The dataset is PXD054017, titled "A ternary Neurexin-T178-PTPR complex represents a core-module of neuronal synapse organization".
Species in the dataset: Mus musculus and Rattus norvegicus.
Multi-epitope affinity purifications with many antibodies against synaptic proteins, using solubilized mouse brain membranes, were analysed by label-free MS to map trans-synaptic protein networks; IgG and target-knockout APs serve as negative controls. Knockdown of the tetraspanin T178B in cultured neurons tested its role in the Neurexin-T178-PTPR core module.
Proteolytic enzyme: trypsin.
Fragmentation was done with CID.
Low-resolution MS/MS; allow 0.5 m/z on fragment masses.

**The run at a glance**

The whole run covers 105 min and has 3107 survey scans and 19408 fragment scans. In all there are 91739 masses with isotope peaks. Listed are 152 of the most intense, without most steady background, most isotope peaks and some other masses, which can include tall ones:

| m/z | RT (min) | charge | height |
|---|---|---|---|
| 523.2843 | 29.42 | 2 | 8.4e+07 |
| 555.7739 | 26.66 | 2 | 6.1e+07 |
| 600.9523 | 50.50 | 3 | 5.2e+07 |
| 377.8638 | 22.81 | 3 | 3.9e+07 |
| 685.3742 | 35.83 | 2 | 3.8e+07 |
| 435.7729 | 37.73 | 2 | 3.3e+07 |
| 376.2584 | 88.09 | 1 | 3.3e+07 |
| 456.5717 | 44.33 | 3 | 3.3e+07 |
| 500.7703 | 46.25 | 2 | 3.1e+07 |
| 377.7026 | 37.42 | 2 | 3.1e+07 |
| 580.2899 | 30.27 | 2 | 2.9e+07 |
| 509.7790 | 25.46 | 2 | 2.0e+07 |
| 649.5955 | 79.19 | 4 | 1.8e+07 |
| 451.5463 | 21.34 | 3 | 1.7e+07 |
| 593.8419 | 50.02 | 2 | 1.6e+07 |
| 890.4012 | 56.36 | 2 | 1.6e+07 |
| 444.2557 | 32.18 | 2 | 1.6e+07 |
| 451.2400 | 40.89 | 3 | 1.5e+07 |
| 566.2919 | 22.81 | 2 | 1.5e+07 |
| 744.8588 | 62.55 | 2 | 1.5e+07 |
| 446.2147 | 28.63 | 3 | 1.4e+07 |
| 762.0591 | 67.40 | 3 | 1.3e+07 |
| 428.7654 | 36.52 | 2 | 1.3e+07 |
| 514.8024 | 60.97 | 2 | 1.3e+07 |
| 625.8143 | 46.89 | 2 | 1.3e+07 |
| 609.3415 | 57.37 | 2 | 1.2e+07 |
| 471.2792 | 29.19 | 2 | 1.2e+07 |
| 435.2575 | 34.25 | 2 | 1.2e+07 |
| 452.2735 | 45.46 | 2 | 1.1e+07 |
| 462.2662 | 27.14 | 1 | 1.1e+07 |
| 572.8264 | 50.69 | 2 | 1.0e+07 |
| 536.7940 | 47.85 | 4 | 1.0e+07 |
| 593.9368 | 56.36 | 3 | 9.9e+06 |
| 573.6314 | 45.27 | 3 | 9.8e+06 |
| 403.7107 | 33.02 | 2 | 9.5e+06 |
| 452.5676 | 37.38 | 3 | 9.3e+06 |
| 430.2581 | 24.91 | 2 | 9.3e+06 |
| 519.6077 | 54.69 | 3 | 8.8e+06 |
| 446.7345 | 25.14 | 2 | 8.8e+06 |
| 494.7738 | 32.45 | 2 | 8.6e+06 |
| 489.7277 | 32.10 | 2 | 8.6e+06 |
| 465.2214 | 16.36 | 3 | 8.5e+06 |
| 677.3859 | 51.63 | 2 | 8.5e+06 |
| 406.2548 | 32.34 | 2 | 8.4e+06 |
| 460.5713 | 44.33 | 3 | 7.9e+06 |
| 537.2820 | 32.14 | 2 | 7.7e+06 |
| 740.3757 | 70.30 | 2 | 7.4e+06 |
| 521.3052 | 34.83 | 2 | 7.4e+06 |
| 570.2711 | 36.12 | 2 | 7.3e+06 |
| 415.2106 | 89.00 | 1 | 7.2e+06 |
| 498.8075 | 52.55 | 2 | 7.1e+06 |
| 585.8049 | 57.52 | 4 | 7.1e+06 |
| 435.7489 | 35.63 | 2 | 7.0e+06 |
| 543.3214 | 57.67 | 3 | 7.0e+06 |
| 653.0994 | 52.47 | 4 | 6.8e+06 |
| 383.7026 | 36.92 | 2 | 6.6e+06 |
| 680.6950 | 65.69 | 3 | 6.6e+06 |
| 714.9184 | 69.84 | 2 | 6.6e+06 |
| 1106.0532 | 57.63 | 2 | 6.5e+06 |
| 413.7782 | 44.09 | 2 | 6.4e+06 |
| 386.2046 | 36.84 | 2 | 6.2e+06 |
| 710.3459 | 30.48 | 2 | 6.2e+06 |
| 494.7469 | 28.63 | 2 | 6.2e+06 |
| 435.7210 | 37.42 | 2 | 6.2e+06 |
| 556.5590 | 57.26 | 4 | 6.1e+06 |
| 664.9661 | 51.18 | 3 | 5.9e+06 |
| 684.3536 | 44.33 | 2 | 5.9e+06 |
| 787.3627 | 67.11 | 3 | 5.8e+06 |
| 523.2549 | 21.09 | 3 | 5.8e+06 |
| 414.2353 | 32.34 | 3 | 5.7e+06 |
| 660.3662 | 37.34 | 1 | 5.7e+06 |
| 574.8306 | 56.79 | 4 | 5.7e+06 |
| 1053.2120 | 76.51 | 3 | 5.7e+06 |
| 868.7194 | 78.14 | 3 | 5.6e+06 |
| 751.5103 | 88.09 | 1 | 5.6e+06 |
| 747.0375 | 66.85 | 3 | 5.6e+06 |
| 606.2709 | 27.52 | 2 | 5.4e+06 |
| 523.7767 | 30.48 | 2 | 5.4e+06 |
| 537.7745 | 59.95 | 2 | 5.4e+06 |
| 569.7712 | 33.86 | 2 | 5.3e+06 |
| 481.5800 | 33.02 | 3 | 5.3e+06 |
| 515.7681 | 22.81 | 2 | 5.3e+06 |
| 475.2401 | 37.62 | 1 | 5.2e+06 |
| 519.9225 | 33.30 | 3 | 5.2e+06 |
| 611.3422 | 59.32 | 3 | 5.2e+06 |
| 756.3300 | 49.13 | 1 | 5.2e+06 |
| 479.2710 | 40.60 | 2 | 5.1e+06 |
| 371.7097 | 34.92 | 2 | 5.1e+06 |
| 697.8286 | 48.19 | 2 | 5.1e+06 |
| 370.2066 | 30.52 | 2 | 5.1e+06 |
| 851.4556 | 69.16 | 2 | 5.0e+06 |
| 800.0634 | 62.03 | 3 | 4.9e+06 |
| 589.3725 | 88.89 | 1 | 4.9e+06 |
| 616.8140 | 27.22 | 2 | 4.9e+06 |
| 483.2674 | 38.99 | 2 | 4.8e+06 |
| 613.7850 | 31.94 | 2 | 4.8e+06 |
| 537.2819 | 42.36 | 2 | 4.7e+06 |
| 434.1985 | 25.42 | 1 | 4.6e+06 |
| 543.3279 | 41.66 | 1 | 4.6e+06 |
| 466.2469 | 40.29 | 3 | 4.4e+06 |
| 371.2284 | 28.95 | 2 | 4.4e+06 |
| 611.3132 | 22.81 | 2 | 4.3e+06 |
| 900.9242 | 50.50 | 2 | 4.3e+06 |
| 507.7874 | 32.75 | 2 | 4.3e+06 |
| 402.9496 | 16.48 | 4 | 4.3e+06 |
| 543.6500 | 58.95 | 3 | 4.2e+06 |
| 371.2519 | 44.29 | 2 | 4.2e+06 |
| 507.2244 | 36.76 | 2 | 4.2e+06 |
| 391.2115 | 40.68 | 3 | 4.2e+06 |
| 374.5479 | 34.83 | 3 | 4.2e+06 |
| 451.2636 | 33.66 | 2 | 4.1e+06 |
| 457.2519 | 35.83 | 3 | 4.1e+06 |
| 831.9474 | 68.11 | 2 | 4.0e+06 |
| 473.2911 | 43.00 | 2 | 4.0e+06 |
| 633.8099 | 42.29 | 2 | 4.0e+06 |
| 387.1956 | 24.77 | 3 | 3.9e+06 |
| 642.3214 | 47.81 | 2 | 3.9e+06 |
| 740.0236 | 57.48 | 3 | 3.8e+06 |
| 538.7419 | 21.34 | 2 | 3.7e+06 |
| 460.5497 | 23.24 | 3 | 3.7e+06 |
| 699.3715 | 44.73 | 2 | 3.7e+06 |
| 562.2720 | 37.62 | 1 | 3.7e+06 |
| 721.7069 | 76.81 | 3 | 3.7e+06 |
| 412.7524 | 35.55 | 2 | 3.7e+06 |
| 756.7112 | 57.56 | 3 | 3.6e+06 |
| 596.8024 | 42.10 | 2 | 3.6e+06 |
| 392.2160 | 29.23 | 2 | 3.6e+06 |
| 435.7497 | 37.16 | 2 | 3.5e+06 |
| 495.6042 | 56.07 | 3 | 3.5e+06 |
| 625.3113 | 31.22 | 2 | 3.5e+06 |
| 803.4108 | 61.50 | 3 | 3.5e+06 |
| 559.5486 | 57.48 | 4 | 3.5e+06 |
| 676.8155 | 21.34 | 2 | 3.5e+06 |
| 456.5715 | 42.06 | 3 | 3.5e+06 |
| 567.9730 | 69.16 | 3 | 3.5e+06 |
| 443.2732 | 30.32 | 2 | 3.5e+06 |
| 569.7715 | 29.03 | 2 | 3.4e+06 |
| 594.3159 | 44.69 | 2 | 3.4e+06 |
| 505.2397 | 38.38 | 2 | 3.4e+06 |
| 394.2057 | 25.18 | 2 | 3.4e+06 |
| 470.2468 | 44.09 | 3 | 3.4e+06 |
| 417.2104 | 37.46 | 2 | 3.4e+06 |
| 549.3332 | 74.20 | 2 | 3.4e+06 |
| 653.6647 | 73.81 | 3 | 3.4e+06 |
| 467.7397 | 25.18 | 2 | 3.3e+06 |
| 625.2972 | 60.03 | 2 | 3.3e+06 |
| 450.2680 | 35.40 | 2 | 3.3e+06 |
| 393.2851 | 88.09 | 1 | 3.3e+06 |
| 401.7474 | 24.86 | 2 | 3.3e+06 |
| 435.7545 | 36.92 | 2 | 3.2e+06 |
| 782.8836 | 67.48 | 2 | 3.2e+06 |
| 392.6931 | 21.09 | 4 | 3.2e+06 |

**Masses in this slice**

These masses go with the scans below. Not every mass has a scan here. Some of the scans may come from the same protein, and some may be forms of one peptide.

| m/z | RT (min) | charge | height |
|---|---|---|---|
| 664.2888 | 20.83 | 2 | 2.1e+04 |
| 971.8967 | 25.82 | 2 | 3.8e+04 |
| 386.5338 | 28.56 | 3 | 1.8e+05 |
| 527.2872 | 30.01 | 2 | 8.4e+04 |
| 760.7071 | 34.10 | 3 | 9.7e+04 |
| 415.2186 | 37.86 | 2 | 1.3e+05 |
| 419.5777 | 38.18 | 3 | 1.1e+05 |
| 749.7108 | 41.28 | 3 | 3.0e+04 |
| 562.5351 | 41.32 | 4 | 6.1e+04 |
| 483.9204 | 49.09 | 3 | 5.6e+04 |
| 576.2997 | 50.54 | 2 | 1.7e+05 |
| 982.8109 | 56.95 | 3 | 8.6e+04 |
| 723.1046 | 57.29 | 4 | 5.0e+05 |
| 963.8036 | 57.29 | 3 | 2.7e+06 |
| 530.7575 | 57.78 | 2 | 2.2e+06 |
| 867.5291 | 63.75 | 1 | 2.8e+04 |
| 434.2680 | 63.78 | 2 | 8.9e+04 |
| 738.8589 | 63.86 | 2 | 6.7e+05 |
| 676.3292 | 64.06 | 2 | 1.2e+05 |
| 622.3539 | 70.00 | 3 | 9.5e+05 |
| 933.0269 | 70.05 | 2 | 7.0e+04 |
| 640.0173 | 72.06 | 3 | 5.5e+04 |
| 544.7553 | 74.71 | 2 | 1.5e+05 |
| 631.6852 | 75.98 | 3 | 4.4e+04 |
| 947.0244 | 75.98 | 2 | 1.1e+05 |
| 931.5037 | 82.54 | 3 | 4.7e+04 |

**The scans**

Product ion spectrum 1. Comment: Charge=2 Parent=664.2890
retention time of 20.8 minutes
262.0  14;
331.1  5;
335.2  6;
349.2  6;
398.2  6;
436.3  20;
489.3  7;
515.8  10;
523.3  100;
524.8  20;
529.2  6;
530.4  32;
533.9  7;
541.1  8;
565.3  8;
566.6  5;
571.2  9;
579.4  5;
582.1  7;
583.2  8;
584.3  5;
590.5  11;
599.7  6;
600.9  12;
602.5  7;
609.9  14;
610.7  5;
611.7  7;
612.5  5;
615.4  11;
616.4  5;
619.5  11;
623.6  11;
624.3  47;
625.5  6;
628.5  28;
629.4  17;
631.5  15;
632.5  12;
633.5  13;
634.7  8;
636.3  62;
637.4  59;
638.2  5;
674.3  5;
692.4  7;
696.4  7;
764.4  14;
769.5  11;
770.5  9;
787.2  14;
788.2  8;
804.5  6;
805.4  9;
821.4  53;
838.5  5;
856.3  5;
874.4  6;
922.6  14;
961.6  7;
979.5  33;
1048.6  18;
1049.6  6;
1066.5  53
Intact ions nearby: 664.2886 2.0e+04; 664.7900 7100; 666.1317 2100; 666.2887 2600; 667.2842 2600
Interpretation: C[+57.0215]TSGTGQISTC[+57.0215]R
Assignment confidence: confident, 99%
Protein: CBY1-interacting BAR domain-containing protein 1 (Cibar1, Q8BP22)
Assigned peaks:
* 262.0 = b2
* 331.1 = b3-H2O
* 335.2 = y2
* 349.2 = b3
* 436.3 = y3
* 489.3 = b5-H2O
* 523.3 = y4
* 524.8 = y10-H2O^2
* 533.9 = y10^2
* 636.3 = y5
* 674.3 = b7-H2O
* 764.4 = y6
* 805.4 = b8
* 821.4 = y7
* 874.4 = b9-H2O
* 922.6 = y8
* 961.6 = y9-H2O
* 979.5 = y9
* 1066.5 = y10

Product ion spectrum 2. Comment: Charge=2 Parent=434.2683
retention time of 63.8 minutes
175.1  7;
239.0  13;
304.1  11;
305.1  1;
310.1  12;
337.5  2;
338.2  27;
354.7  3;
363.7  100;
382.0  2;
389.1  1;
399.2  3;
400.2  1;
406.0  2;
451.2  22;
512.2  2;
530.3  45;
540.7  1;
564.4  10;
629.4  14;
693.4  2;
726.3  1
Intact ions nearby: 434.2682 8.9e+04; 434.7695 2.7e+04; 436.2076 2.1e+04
Interpretation: [+27.9949]-IPVIIER
Assignment confidence: probable, 90%
Protein: Microtubule-associated protein 1 light chain 3 alpha (Map1lc3a, Q91VR7) (or a close relative)
Assigned peaks:
* 175.1 = y1
* 239.0 = b2
* 304.1 = y2
* 310.1 = a3
* 338.2 = b3
* 354.7 = y6-H2O^2
* 363.7 = y6^2
* 399.2 = y3-H2O
* 451.2 = b4
* 530.3 = y4
* 564.4 = b5
* 629.4 = y5
* 693.4 = b6

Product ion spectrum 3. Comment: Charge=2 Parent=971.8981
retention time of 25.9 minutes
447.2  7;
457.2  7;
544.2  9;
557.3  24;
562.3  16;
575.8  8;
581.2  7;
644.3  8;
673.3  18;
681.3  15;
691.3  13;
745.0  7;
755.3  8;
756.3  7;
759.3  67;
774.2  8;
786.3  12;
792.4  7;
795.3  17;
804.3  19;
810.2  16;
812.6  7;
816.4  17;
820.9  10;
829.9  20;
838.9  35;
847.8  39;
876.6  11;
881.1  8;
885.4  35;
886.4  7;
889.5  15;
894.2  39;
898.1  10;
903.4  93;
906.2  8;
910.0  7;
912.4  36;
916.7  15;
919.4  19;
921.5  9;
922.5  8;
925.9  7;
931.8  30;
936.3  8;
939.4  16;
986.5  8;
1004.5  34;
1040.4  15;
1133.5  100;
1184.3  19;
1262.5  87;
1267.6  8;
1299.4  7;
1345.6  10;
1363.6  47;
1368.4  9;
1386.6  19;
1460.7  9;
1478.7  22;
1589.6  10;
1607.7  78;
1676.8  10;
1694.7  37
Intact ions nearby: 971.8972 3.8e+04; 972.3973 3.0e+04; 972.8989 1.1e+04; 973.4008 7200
Interpretation: KLDAESDGSTEETDESET
Assignment confidence: confident, 99%
Protein: Centriolar satellite-associated tubulin polyglutamylase complex regulator 1 (Cstpp1, Q8BHR8)
Assigned peaks:
* 447.2 = y4-H2O
* 557.3 = b5
* 562.3 = y5-H2O
* 644.3 = b6
* 681.3 = y6
* 759.3 = b7
* 792.4 = y7-H2O
* 804.3 = b15^2
* 810.2 = y7
* 816.4 = b8
* 847.8 = b16^2
* 885.4 = b9-H2O
* 903.4 = b9
* 912.4 = b17^2
* 939.4 = y8
* 986.5 = b10-H2O
* 1004.5 = b10
* 1040.4 = y9
* 1133.5 = b11
* 1184.3 = y11
* 1262.5 = b12
* 1299.4 = y12
* 1345.6 = b13-H2O
* 1363.6 = b13
* 1368.4 = y13-H2O
* 1386.6 = y13
* 1478.7 = b14
* 1589.6 = b15-H2O
* 1607.7 = b15
* 1694.7 = b16

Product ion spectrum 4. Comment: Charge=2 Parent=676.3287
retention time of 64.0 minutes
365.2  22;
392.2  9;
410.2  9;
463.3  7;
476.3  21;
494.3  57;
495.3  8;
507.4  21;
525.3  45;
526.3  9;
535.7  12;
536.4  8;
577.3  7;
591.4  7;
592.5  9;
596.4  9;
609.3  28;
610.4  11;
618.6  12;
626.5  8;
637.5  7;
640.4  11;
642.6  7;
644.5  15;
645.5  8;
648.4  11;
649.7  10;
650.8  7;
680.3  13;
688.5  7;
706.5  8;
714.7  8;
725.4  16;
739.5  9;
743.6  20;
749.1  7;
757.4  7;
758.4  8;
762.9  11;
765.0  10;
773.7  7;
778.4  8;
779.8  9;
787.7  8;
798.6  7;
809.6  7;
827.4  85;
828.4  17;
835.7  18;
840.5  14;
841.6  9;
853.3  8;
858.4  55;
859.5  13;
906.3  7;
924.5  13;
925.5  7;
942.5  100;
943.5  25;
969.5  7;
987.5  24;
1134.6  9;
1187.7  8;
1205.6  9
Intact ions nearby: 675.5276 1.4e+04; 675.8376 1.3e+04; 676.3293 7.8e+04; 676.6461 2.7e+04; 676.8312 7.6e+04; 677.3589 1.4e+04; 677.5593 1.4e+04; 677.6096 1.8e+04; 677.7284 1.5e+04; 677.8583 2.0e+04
Interpretation: [-17.0265]-QGLKDFADEFAK
Assignment confidence: confident, 99%
Protein: CBY1-interacting BAR domain-containing protein 1 (Cibar1, Q8BP22)
Assigned peaks:
* 365.2 = y3
* 392.2 = b4-H2O
* 410.2 = b4
* 476.3 = y4-H2O
* 494.3 = y4
* 495.3 = y4+i
* 507.4 = b5-H2O
* 525.3 = b5
* 526.3 = b5+i
* 591.4 = y5-H2O
* 592.5 = y10^2
* 609.3 = y5
* 610.4 = y5+i
* 680.3 = y6
* 725.4 = b7-H2O
* 827.4 = y7
* 828.4 = y7+i
* 840.5 = b8-H2O
* 841.6 = b8-H2O+i
* 858.4 = b8
* 859.5 = b8+i
* 942.5 = y8
* 943.5 = y8+i
* 969.5 = b9-H2O
* 987.5 = b9
* 1134.6 = b10
* 1187.7 = b11-H2O
* 1205.6 = b11

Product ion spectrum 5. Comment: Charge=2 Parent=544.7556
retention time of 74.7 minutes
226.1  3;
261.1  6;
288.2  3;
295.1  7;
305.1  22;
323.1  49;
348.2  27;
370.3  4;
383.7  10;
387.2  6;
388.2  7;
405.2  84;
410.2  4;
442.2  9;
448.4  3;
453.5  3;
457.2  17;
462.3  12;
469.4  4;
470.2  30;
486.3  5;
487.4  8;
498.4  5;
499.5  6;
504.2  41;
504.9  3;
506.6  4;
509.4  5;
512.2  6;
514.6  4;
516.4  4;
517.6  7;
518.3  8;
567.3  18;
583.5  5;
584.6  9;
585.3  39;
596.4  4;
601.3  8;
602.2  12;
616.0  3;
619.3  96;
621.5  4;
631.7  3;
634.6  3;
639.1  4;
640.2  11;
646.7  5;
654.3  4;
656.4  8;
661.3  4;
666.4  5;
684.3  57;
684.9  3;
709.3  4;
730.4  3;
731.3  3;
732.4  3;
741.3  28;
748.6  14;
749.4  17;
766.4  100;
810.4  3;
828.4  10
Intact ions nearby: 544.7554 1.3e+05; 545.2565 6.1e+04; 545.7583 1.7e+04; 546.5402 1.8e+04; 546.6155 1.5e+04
Interpretation: [+27.9949]-FFFDVGSNK
Assignment confidence: probable, 90%
Protein: Transcriptional activator protein Pur-alpha (Pura, P42669)
Assigned peaks:
* 261.1 = y2
* 295.1 = a2
* 305.1 = b2-H2O
* 323.1 = b2
* 348.2 = y3
* 383.7 = y7^2
* 387.2 = y4-H2O
* 388.2 = y4-NH3
* 405.2 = y4
* 442.2 = a3
* 457.2 = y8^2
* 470.2 = b3
* 486.3 = y5-H2O
* 504.2 = y5
* 567.3 = b4-H2O
* 585.3 = b4
* 601.3 = y6-H2O
* 602.2 = y6-NH3
* 619.3 = y6
* 684.3 = b5
* 741.3 = b6
* 749.4 = y7-NH3
* 766.4 = y7
* 810.4 = b7-H2O
* 828.4 = b7

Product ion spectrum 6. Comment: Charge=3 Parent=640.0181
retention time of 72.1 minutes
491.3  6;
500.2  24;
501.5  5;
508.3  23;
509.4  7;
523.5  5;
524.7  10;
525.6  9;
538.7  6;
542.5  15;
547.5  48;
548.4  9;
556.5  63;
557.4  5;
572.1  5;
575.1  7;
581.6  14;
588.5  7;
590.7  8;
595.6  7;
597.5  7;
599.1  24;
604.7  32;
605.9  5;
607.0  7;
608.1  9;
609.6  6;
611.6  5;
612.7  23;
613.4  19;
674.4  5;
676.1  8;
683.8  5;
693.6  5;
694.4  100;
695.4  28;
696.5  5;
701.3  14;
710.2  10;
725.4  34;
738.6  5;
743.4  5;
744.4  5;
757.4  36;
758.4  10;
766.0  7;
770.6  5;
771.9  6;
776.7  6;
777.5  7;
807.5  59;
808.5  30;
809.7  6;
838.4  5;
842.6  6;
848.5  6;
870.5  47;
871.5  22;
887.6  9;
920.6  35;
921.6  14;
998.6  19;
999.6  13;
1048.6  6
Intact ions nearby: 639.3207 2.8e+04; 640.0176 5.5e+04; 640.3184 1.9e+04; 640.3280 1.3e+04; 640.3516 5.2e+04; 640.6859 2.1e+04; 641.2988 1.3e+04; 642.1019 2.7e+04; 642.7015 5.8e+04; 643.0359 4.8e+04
Interpretation: [+27.9949]-SRLDQELKLIGEYGLR
Assignment confidence: unlikely, 20%
Runners-up: S[+27.9949]RLDQELKLIGEYGLR [unlikely, 15%]
The site of the modification is ambiguous.
Protein: Small ribosomal subunit protein uS4 (Rps9, Q6ZWN5), if the peptide is right
Assigned peaks for the first candidate:
* 500.2 = b4 or b8^2
* 508.3 = y4
* 509.4 = y4+i
* 524.7 = y9^2
* 547.5 = b9-H2O^2
* 556.5 = b9^2
* 581.6 = y10^2
* 694.4 = y6
* 695.4 = y6+i
* 710.2 = y12^2
* 757.4 = b6
* 758.4 = b6+i
* 807.5 = y7
* 808.5 = y7+i
* 870.5 = b7
* 871.5 = b7+i
* 920.6 = y8
* 921.6 = y8+i
* 998.6 = b8
* 999.6 = b8+i
* 1048.6 = y9

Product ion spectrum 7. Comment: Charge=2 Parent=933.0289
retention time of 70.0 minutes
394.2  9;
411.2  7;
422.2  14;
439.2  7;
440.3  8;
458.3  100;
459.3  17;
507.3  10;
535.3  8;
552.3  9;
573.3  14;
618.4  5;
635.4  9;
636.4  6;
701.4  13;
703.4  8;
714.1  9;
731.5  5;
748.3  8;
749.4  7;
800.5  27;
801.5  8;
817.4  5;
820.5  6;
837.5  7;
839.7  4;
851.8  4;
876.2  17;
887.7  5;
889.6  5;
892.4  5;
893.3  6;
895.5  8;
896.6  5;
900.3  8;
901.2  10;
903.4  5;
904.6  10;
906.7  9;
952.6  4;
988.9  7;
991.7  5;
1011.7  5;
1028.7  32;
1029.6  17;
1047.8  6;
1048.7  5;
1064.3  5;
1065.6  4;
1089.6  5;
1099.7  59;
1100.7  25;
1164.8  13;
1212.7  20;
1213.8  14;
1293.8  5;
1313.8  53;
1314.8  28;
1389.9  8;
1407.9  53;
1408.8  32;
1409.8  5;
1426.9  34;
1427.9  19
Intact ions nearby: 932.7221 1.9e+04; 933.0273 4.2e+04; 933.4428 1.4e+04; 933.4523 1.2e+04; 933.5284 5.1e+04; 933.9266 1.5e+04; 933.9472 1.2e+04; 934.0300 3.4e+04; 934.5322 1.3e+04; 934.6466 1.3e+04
Interpretation: GGPNIITLADIVKDPVSR
Assignment confidence: confident, 99%
Protein: Casein kinase II subunit alpha (Csnk2a1, Q60737)
Assigned peaks:
* 422.2 = b5-NH3
* 439.2 = b5
* 440.3 = y4-H2O
* 458.3 = y4
* 459.3 = y4+i
* 535.3 = b6-NH3
* 552.3 = b6
* 573.3 = y5
* 635.4 = b7-H2O
* 701.4 = y6
* 714.1 = y13^2
* 800.5 = y7
* 801.5 = y7+i
* 820.5 = b9-NH3
* 837.5 = b9
* 876.2 = y16^2
* 904.6 = y17^2
* 952.6 = b10
* 1011.7 = y9-NH3
* 1028.7 = y9
* 1029.6 = y9+i
* 1047.8 = b11-H2O
* 1065.6 = b11
* 1099.7 = y10
* 1100.7 = y10+i
* 1164.8 = b12
* 1212.7 = y11
* 1213.8 = y11+i
* 1313.8 = y12
* 1314.8 = y12+i
* 1389.9 = b14-H2O
* 1407.9 = b14
* 1408.8 = b14+i
* 1426.9 = y13
* 1427.9 = y13+i

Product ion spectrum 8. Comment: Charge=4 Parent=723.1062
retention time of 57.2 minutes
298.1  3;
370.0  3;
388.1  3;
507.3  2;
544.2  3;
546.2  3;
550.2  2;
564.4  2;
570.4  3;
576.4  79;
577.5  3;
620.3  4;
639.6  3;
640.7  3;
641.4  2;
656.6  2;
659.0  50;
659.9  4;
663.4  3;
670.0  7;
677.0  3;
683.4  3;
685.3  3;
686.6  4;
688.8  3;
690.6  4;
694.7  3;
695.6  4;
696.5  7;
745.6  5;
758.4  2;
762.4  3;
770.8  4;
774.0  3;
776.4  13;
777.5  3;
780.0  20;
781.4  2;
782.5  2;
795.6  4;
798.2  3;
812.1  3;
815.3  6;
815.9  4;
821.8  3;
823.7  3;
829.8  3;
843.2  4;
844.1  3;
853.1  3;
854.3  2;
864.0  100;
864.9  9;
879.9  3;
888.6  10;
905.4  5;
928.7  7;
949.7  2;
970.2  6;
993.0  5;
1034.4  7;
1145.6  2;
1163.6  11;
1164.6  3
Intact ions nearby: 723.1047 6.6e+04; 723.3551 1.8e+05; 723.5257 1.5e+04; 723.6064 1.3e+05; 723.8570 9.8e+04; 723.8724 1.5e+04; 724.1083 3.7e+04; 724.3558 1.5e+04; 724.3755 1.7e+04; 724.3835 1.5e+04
Interpretation: LIDDYGVEEEPAELPEGTSLTVDNKR
Assignment confidence: probable, 90%
Protein: Transcriptional activator protein Pur-alpha (Pura, P42669)
Assigned peaks:
* 576.4 = y16^3
* 620.3 = b5
* 659.0 = y12^2
* 776.4 = b7
* 777.5 = b7+i
* 780.0 = y14^2
* 864.0 = y16^2
* 888.6 = y24^3
* 905.4 = b8
* 993.0 = y18^2
* 1034.4 = b9
* 1163.6 = b10
* 1164.6 = b10+i

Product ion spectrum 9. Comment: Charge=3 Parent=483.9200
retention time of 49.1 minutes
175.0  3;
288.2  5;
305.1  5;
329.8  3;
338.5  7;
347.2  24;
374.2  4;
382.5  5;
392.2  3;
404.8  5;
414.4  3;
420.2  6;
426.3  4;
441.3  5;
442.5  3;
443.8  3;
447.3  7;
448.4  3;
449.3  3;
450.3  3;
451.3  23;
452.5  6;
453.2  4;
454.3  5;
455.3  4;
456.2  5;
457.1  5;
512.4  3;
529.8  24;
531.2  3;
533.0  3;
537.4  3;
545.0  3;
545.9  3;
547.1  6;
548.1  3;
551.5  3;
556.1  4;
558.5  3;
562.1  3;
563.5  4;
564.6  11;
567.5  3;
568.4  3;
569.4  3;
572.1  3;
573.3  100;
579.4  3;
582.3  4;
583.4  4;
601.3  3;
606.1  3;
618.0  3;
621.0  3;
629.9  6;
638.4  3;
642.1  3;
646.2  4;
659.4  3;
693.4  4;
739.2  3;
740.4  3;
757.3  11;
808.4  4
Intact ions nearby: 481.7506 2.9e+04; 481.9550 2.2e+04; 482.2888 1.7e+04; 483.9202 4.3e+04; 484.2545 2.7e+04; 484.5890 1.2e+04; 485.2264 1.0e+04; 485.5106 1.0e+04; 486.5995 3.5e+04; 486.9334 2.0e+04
Interpretation: [+27.9949]-YLSLHDNKYIR
Assignment confidence: probable, 90%
Protein: WD repeat-containing protein 82 (Wdr82, Q8BFQ4)
Assigned peaks:
* 288.2 = y2
* 305.1 = b2
* 347.2 = y5^2
* 374.2 = b3-H2O
* 392.2 = b3
* 451.3 = y3
* 529.8 = y8^2
* 564.6 = y9-H2O^2
* 573.3 = y9^2
* 579.4 = y4
* 693.4 = y5
* 757.3 = b6
* 808.4 = y6

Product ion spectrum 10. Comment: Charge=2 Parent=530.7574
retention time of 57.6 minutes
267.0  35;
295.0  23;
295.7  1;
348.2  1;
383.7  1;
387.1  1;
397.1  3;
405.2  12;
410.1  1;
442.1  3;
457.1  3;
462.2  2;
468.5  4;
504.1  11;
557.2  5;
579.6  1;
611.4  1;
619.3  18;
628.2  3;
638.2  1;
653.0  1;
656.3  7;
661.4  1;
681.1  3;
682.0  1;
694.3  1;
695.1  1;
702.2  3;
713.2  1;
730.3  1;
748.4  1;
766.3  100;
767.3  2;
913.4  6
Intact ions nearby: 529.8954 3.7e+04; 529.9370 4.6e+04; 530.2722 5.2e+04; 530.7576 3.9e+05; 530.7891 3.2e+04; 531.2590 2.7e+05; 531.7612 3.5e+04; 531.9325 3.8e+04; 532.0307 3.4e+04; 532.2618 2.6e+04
Relative to scan 5, the neutral mass is about 28.00 Da lighter. Recurring here: scan 5's y4, y5, y6, y7 and y8^2. Shifted by that mass: that scan's b2 to 295.0, b3 to 442.1, b4 to 557.2, b5 to 656.3.
Interpretation: FFFDVGSNK
Assignment confidence: confident, 99%
Protein: Transcriptional activator protein Pur-alpha (Pura, P42669)
Assigned peaks:
* 267.0 = a2
* 295.0 = b2
* 405.2 = y4
* 442.1 = b3
* 457.1 = y8^2
* 504.1 = y5
* 557.2 = b4
* 619.3 = y6
* 628.2 = a5
* 656.3 = b5
* 766.3 = y7
* 767.3 = y7+i
* 913.4 = y8

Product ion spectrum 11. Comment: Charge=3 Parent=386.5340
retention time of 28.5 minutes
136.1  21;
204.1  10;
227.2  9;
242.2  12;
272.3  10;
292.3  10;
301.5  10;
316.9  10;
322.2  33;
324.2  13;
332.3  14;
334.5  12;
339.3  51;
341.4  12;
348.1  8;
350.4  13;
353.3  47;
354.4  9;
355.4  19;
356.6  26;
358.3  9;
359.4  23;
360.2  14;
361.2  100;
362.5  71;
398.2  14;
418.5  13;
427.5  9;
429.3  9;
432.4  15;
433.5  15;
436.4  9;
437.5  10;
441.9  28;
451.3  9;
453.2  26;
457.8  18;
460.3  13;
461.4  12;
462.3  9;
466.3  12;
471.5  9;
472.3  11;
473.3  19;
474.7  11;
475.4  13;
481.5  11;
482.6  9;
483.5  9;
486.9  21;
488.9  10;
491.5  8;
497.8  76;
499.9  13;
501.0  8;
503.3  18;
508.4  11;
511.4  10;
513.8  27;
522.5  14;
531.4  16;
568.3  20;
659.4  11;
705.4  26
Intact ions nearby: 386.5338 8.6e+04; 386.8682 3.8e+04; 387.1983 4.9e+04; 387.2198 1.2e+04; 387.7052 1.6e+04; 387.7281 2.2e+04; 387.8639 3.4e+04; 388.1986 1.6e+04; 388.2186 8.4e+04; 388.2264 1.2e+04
Interpretation: unknown

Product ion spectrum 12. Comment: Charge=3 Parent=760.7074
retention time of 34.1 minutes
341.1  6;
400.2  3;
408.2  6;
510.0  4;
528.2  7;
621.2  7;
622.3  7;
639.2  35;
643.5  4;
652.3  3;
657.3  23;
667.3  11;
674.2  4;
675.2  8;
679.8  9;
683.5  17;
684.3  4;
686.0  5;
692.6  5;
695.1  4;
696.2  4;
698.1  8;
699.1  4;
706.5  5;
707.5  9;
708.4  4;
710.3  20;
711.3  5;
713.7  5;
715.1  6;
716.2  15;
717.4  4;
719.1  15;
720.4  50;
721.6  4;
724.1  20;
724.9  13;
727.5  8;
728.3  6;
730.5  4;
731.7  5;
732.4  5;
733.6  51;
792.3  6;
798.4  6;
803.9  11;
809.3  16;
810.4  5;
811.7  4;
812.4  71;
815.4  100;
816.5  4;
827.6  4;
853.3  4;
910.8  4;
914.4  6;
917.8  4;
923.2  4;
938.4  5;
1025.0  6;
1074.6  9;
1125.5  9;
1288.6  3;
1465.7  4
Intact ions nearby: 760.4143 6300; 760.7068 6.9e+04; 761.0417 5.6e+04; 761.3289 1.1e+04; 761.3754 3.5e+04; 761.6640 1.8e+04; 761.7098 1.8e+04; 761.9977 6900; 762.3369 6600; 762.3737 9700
Interpretation: EKNEGVPENPSNAVPEKTQVN
Assignment confidence: probable, 90%
Protein: Small ribosomal subunit protein uS15m (Mrps15, Q9DC71)
Assigned peaks:
* 408.2 = y7^2
* 639.2 = b6-H2O or b12-H2O^2
* 657.3 = b6
* 675.2 = b13-H2O^2 or b13-NH3^2
* 683.5 = b13^2 or b19^3
* 733.6 = b14^2
* 798.4 = y7-NH3
* 803.9 = y15-NH3^2 or y15-H2O^2
* 812.4 = y15^2
* 815.4 = y7
* 816.5 = y7+i
* 914.4 = y8
* 1025.0 = b19^2
* 1074.6 = b20^2
* 1465.7 = b14

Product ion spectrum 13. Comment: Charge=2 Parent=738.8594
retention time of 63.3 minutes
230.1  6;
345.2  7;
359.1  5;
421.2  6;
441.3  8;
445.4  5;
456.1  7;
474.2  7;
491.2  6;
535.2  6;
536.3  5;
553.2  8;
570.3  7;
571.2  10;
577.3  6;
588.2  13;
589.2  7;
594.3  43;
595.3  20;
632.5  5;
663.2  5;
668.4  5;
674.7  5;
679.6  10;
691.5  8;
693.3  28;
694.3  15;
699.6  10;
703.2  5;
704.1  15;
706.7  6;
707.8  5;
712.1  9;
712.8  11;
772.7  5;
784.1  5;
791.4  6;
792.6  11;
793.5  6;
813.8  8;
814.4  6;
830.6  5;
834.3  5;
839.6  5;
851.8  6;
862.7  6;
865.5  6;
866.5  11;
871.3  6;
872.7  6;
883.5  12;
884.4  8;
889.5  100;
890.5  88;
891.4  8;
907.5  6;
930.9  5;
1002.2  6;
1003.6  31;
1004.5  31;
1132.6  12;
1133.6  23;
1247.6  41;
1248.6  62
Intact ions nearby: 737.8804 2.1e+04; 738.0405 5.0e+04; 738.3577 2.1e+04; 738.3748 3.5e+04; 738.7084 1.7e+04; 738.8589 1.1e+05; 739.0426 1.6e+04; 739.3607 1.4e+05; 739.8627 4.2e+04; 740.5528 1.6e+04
Interpretation: none found

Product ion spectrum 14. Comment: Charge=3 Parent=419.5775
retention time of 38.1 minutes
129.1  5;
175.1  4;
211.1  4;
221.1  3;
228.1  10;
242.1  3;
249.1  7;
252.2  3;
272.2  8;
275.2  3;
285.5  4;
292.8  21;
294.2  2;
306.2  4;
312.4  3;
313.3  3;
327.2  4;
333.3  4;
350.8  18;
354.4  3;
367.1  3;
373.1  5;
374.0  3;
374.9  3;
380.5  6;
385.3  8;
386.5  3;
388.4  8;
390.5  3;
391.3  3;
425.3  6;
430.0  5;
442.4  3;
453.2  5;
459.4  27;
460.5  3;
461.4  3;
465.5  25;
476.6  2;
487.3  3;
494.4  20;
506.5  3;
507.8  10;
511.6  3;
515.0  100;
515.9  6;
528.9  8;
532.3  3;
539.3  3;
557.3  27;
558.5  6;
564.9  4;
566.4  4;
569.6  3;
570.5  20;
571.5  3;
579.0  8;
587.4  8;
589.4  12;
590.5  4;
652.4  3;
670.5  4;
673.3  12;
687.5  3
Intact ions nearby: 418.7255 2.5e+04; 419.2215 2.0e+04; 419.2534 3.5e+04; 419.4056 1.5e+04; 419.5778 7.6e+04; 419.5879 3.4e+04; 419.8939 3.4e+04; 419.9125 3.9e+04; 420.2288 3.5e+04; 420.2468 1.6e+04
Interpretation: [+27.9949]-LKGDDLQAIKK
Assignment confidence: probable, 90%
Protein: Heterogeneous nuclear ribonucleoproteins C1/C2 (Hnrnpc, Q9Z204)
Assigned peaks:
* 275.2 = y2
* 350.8 = y6^2
* 388.4 = y3
* 459.4 = y4
* 460.5 = y4+i
* 494.4 = y9^2
* 557.3 = b5
* 587.4 = y5
* 670.5 = b6

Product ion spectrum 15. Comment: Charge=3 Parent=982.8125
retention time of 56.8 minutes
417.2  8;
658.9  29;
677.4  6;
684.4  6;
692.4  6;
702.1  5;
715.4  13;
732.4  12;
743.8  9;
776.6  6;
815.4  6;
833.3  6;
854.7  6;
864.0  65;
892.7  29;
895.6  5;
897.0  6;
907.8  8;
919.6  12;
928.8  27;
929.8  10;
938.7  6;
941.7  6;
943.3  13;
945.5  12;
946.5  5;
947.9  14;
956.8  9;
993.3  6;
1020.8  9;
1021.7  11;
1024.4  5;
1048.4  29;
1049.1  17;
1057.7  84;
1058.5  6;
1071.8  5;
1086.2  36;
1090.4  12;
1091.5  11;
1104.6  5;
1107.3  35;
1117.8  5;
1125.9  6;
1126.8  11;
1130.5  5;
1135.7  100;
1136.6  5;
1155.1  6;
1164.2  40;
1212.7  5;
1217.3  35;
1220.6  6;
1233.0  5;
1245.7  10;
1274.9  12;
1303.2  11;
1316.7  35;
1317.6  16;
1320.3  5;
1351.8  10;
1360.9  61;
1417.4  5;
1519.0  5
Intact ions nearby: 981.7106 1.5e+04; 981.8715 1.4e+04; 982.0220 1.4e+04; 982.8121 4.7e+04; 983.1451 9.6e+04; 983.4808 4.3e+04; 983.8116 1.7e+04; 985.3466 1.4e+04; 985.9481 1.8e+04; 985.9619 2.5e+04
Interpretation: LIDD[+57.0215]YGVEEEPAELPEGTSLTVDNKR
Assignment confidence: unlikely, 30%
Runners-up: LID[+57.0215]DYGVEEEPAELPEGTSLTVDNKR [unlikely, 20%]; LIDDYGVE[+57.0215]EEPAELPEGTSLTVDNKR [unlikely, 10%]; LIDDYGVEE[+57.0215]EPAELPEGTSLTVDNKR [unlikely, 5%]
The site of the modification is ambiguous.
Protein: Transcriptional activator protein Pur-alpha (Pura, P42669), if the peptide is right
Assigned peaks for the first candidate:
* 658.9 = y12^2
* 677.4 = b5
* 715.4 = y13^2 or y6-NH3
* 732.4 = y6
* 833.3 = b7
* 864.0 = y16^2
* 919.6 = y17-H2O^2
* 928.8 = b16^2 or y17^2
* 945.5 = y25^3 or b8-NH3
* 993.3 = y18^2
* 1048.4 = y19-H2O^2
* 1057.7 = y19^2
* 1090.4 = y10
* 1107.3 = y20^2
* 1126.8 = y21-H2O^2
* 1135.7 = y21^2
* 1217.3 = y22^2
* 1220.6 = b10
* 1303.2 = y23^2
* 1316.7 = y12
* 1351.8 = y24-H2O^2
* 1360.9 = y24^2
* 1417.4 = y25^2

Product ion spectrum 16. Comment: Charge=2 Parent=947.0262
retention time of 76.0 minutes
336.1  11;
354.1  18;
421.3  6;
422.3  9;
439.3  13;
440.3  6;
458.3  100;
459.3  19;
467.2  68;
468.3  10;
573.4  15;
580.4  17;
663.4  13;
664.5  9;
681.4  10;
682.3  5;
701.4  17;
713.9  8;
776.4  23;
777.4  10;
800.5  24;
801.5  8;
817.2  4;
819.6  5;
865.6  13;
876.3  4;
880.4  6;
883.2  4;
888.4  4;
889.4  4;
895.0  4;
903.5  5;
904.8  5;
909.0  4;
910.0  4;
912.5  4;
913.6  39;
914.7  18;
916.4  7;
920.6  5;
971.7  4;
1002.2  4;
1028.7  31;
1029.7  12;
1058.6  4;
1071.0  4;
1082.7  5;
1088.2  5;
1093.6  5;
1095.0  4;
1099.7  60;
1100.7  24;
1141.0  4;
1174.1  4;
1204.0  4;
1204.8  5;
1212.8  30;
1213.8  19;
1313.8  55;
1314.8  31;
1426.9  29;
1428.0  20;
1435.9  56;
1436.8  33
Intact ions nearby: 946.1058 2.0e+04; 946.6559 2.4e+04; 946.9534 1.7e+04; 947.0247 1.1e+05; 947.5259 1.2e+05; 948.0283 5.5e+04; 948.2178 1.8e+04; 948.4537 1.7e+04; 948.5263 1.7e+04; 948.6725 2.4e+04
Relative to scan 7, this peptide measures about 27.99 Da heavier. Shared peaks include scan 7's y9, y10, y11, y12, y13, y13^2, y16^2 and y17^2. Moved by the same mass: that scan's b5 to 467.2, b6 to 580.4, b9 to 865.6, b11 to 1093.6, b14 to 1435.9.
Interpretation: [+27.9949]-GGPNIITLADIVKDPVSR
Assignment confidence: probable, 90%
Protein: Casein kinase II subunit alpha (Csnk2a1, Q60737)
Assigned peaks:
* 336.1 = b4-H2O
* 354.1 = b4
* 439.3 = a5
* 458.3 = y4
* 459.3 = y4+i
* 467.2 = b5
* 468.3 = b5+i
* 573.4 = y5
* 580.4 = b6
* 663.4 = b7-H2O
* 681.4 = b7
* 682.3 = b7+i
* 701.4 = y6
* 713.9 = y13^2
* 776.4 = b8-H2O
* 800.5 = y7
* 801.5 = y7+i
* 865.6 = b9
* 876.3 = y16^2
* 904.8 = y17^2
* 913.6 = y8
* 914.7 = y8+i
* 1028.7 = y9
* 1029.7 = y9+i
* 1082.7 = y10-NH3
* 1093.6 = b11
* 1099.7 = y10
* 1100.7 = y10+i
* 1212.8 = y11
* 1213.8 = y11+i
* 1313.8 = y12
* 1314.8 = y12+i
* 1426.9 = y13
* 1428.0 = y13+i
* 1435.9 = b14
* 1436.8 = b14+i

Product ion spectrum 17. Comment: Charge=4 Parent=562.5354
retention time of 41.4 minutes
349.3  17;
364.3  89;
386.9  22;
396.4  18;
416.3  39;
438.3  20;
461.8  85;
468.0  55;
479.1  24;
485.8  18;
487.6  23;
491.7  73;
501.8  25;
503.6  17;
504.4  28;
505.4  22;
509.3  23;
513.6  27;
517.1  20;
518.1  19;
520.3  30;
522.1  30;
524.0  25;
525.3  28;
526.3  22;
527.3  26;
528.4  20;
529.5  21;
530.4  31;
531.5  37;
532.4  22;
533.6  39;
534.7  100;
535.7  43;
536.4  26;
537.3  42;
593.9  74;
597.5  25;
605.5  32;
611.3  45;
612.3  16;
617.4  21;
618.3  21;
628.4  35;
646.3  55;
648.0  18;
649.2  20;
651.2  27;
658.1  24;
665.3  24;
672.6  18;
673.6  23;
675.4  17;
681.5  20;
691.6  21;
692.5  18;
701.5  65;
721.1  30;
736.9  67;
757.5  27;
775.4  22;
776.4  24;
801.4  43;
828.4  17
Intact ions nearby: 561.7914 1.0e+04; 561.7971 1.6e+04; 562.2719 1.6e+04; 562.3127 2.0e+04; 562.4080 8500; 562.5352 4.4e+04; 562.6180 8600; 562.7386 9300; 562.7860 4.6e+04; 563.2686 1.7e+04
Interpretation: [-17.0265]-QRNPSDRHVISQAETELQR
Assignment confidence: confident, 99%
Protein: CBY1-interacting BAR domain-containing protein 1 (Cibar1, Q8BP22)
Assigned peaks:
* 416.3 = y3
* 479.1 = b4
* 531.5 = y9^2
* 537.3 = b9^2
* 593.9 = b10^2
* 646.3 = y5
* 701.5 = b12^2
* 736.9 = b13^2
* 775.4 = y6
* 801.4 = b14^2

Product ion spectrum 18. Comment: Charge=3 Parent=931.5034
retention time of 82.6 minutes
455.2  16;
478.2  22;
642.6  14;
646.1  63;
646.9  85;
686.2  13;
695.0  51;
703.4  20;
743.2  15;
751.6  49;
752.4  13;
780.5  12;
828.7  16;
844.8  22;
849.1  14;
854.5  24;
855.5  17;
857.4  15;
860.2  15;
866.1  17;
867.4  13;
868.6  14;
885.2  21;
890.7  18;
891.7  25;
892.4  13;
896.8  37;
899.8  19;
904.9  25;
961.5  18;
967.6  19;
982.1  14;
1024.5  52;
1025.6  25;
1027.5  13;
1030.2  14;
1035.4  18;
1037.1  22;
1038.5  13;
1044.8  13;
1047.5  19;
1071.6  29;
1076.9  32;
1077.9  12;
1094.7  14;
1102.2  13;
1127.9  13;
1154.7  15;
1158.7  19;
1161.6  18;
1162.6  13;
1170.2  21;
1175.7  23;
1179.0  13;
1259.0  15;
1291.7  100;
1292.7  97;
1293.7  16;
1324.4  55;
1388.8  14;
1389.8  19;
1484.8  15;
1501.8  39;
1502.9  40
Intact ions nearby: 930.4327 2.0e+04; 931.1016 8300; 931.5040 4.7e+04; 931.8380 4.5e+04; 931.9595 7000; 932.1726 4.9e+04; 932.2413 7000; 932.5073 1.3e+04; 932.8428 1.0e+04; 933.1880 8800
Interpretation: NVVAATSGLNSFNLIPAVGLNVYSMLK
Assignment confidence: probable, 90%
Protein: Large ribosomal subunit protein uL4m (Mrpl4, Q9DCU6)
Assigned peaks:
* 455.2 = b5
* 478.2 = y4
* 695.0 = b14^2
* 751.6 = b15^2
* 854.5 = y7
* 855.5 = y7+i
* 885.2 = b18^2
* 967.6 = y8
* 1024.5 = y9
* 1025.6 = y9+i
* 1027.5 = b21^2
* 1076.9 = b22^2
* 1161.6 = b12
* 1162.6 = b12+i
* 1291.7 = y12
* 1292.7 = y12+i
* 1388.8 = b14
* 1501.8 = b15
* 1502.9 = b15+i

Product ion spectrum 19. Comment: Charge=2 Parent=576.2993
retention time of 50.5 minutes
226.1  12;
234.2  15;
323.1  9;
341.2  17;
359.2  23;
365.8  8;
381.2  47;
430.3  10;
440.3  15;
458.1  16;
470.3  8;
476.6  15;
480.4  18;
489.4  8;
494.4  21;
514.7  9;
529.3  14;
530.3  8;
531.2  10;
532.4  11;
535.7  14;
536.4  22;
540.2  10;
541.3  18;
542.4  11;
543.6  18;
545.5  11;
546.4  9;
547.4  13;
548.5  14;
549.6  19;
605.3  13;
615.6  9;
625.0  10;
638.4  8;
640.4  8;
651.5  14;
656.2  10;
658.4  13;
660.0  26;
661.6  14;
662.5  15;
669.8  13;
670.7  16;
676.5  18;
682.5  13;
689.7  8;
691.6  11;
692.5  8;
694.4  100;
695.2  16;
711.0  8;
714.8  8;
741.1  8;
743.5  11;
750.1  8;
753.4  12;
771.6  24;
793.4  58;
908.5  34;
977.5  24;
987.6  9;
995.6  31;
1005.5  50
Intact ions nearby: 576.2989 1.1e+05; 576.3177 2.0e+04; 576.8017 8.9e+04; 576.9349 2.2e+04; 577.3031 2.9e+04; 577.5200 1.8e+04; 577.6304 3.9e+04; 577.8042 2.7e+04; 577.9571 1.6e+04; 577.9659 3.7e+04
Interpretation: K[+27.9949]SDVEAIFSK
Assignment confidence: possible, 45%
Runners-up: [+27.9949]-KSDVEAIFSK [possible, 40%]
The site of the modification is ambiguous.
Protein: Heterogeneous nuclear ribonucleoproteins C1/C2 (Hnrnpc, Q9Z204)
Assigned peaks for the first candidate:
* 226.1 = b2-H2O
* 234.2 = y2
* 341.2 = b3-H2O
* 359.2 = b3
* 381.2 = y3
* 430.3 = a4
* 440.3 = b4-H2O
* 458.1 = b4
* 494.4 = y4
* 547.4 = y5-H2O
* 640.4 = b6-H2O
* 658.4 = b6
* 694.4 = y6
* 695.2 = y6+i
* 743.5 = a7
* 753.4 = b7-H2O
* 771.6 = b7
* 793.4 = y7
* 908.5 = y8
* 977.5 = y9-H2O or a9
* 987.6 = b9-H2O
* 995.6 = y9
* 1005.5 = b9

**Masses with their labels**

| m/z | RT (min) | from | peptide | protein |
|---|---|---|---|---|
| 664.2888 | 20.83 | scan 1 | C[+57.0215]TSGTGQISTC[+57.0215]R | Cibar1 |
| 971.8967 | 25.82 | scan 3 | KLDAESDGSTEETDESET | Cstpp1 |
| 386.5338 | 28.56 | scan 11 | unassigned | - |
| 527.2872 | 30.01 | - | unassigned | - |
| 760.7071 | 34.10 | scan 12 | EKNEGVPENPSNAVPEKTQVN | Mrps15 |
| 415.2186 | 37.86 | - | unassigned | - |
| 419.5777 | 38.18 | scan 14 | [+27.9949]-LKGDDLQAIKK | Hnrnpc |
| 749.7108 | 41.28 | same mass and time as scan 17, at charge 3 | [-17.0265]-QRNPSDRHVISQAETELQR | Cibar1 |
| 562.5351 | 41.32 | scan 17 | [-17.0265]-QRNPSDRHVISQAETELQR | Cibar1 |
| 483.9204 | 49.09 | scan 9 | [+27.9949]-YLSLHDNKYIR | Wdr82 |
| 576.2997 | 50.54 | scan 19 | K[+27.9949]SDVEAIFSK (site uncertain) | Hnrnpc |
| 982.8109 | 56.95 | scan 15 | LIDD[+57.0215]YGVEEEPAELPEGTSLTVDNKR (only a guess) | Pura, if the peptide is right |
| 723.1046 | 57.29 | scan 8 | LIDDYGVEEEPAELPEGTSLTVDNKR | Pura |
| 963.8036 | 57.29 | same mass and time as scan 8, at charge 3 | LIDDYGVEEEPAELPEGTSLTVDNKR | Pura |
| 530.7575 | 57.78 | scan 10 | FFFDVGSNK | Pura |
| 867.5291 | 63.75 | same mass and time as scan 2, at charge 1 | [+27.9949]-IPVIIER | Map1lc3a (or a close relative) |
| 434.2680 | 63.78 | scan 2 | [+27.9949]-IPVIIER | Map1lc3a (or a close relative) |
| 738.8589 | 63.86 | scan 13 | unassigned | - |
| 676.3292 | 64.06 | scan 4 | [-17.0265]-QGLKDFADEFAK | Cibar1 |
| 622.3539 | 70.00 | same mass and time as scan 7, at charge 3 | GGPNIITLADIVKDPVSR | Csnk2a1 |
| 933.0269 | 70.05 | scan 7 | GGPNIITLADIVKDPVSR | Csnk2a1 |
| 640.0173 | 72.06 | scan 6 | [+27.9949]-SRLDQELKLIGEYGLR (only a guess) | Rps9, if the peptide is right |
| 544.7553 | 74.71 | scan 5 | [+27.9949]-FFFDVGSNK | Pura |
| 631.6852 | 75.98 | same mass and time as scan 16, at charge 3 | [+27.9949]-GGPNIITLADIVKDPVSR | Csnk2a1 |
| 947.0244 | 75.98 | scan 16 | [+27.9949]-GGPNIITLADIVKDPVSR | Csnk2a1 |
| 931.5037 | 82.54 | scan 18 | NVVAATSGLNSFNLIPAVGLNVYSMLK | Mrpl4 |

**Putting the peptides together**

- Scans 1, 4 and 17: 3 peptides of CBY1-interacting BAR domain-containing protein 1 (Cibar1, Q8BP22). These scans cover residues 68-79, 135-153 and 253-264 of its 286 residues.
- Scans 5, 8 and 10: 2 peptides of Transcriptional activator protein Pur-alpha (Pura, P42669). These scans cover residues 204-238 of its 321 residues. Scan 15 may belong here too.
- Scans 14 and 19: 2 peptides of Heterogeneous nuclear ribonucleoproteins C1/C2 (Hnrnpc, Q9Z204). These scans cover residues 30-39 and 189-199 of its 313 residues.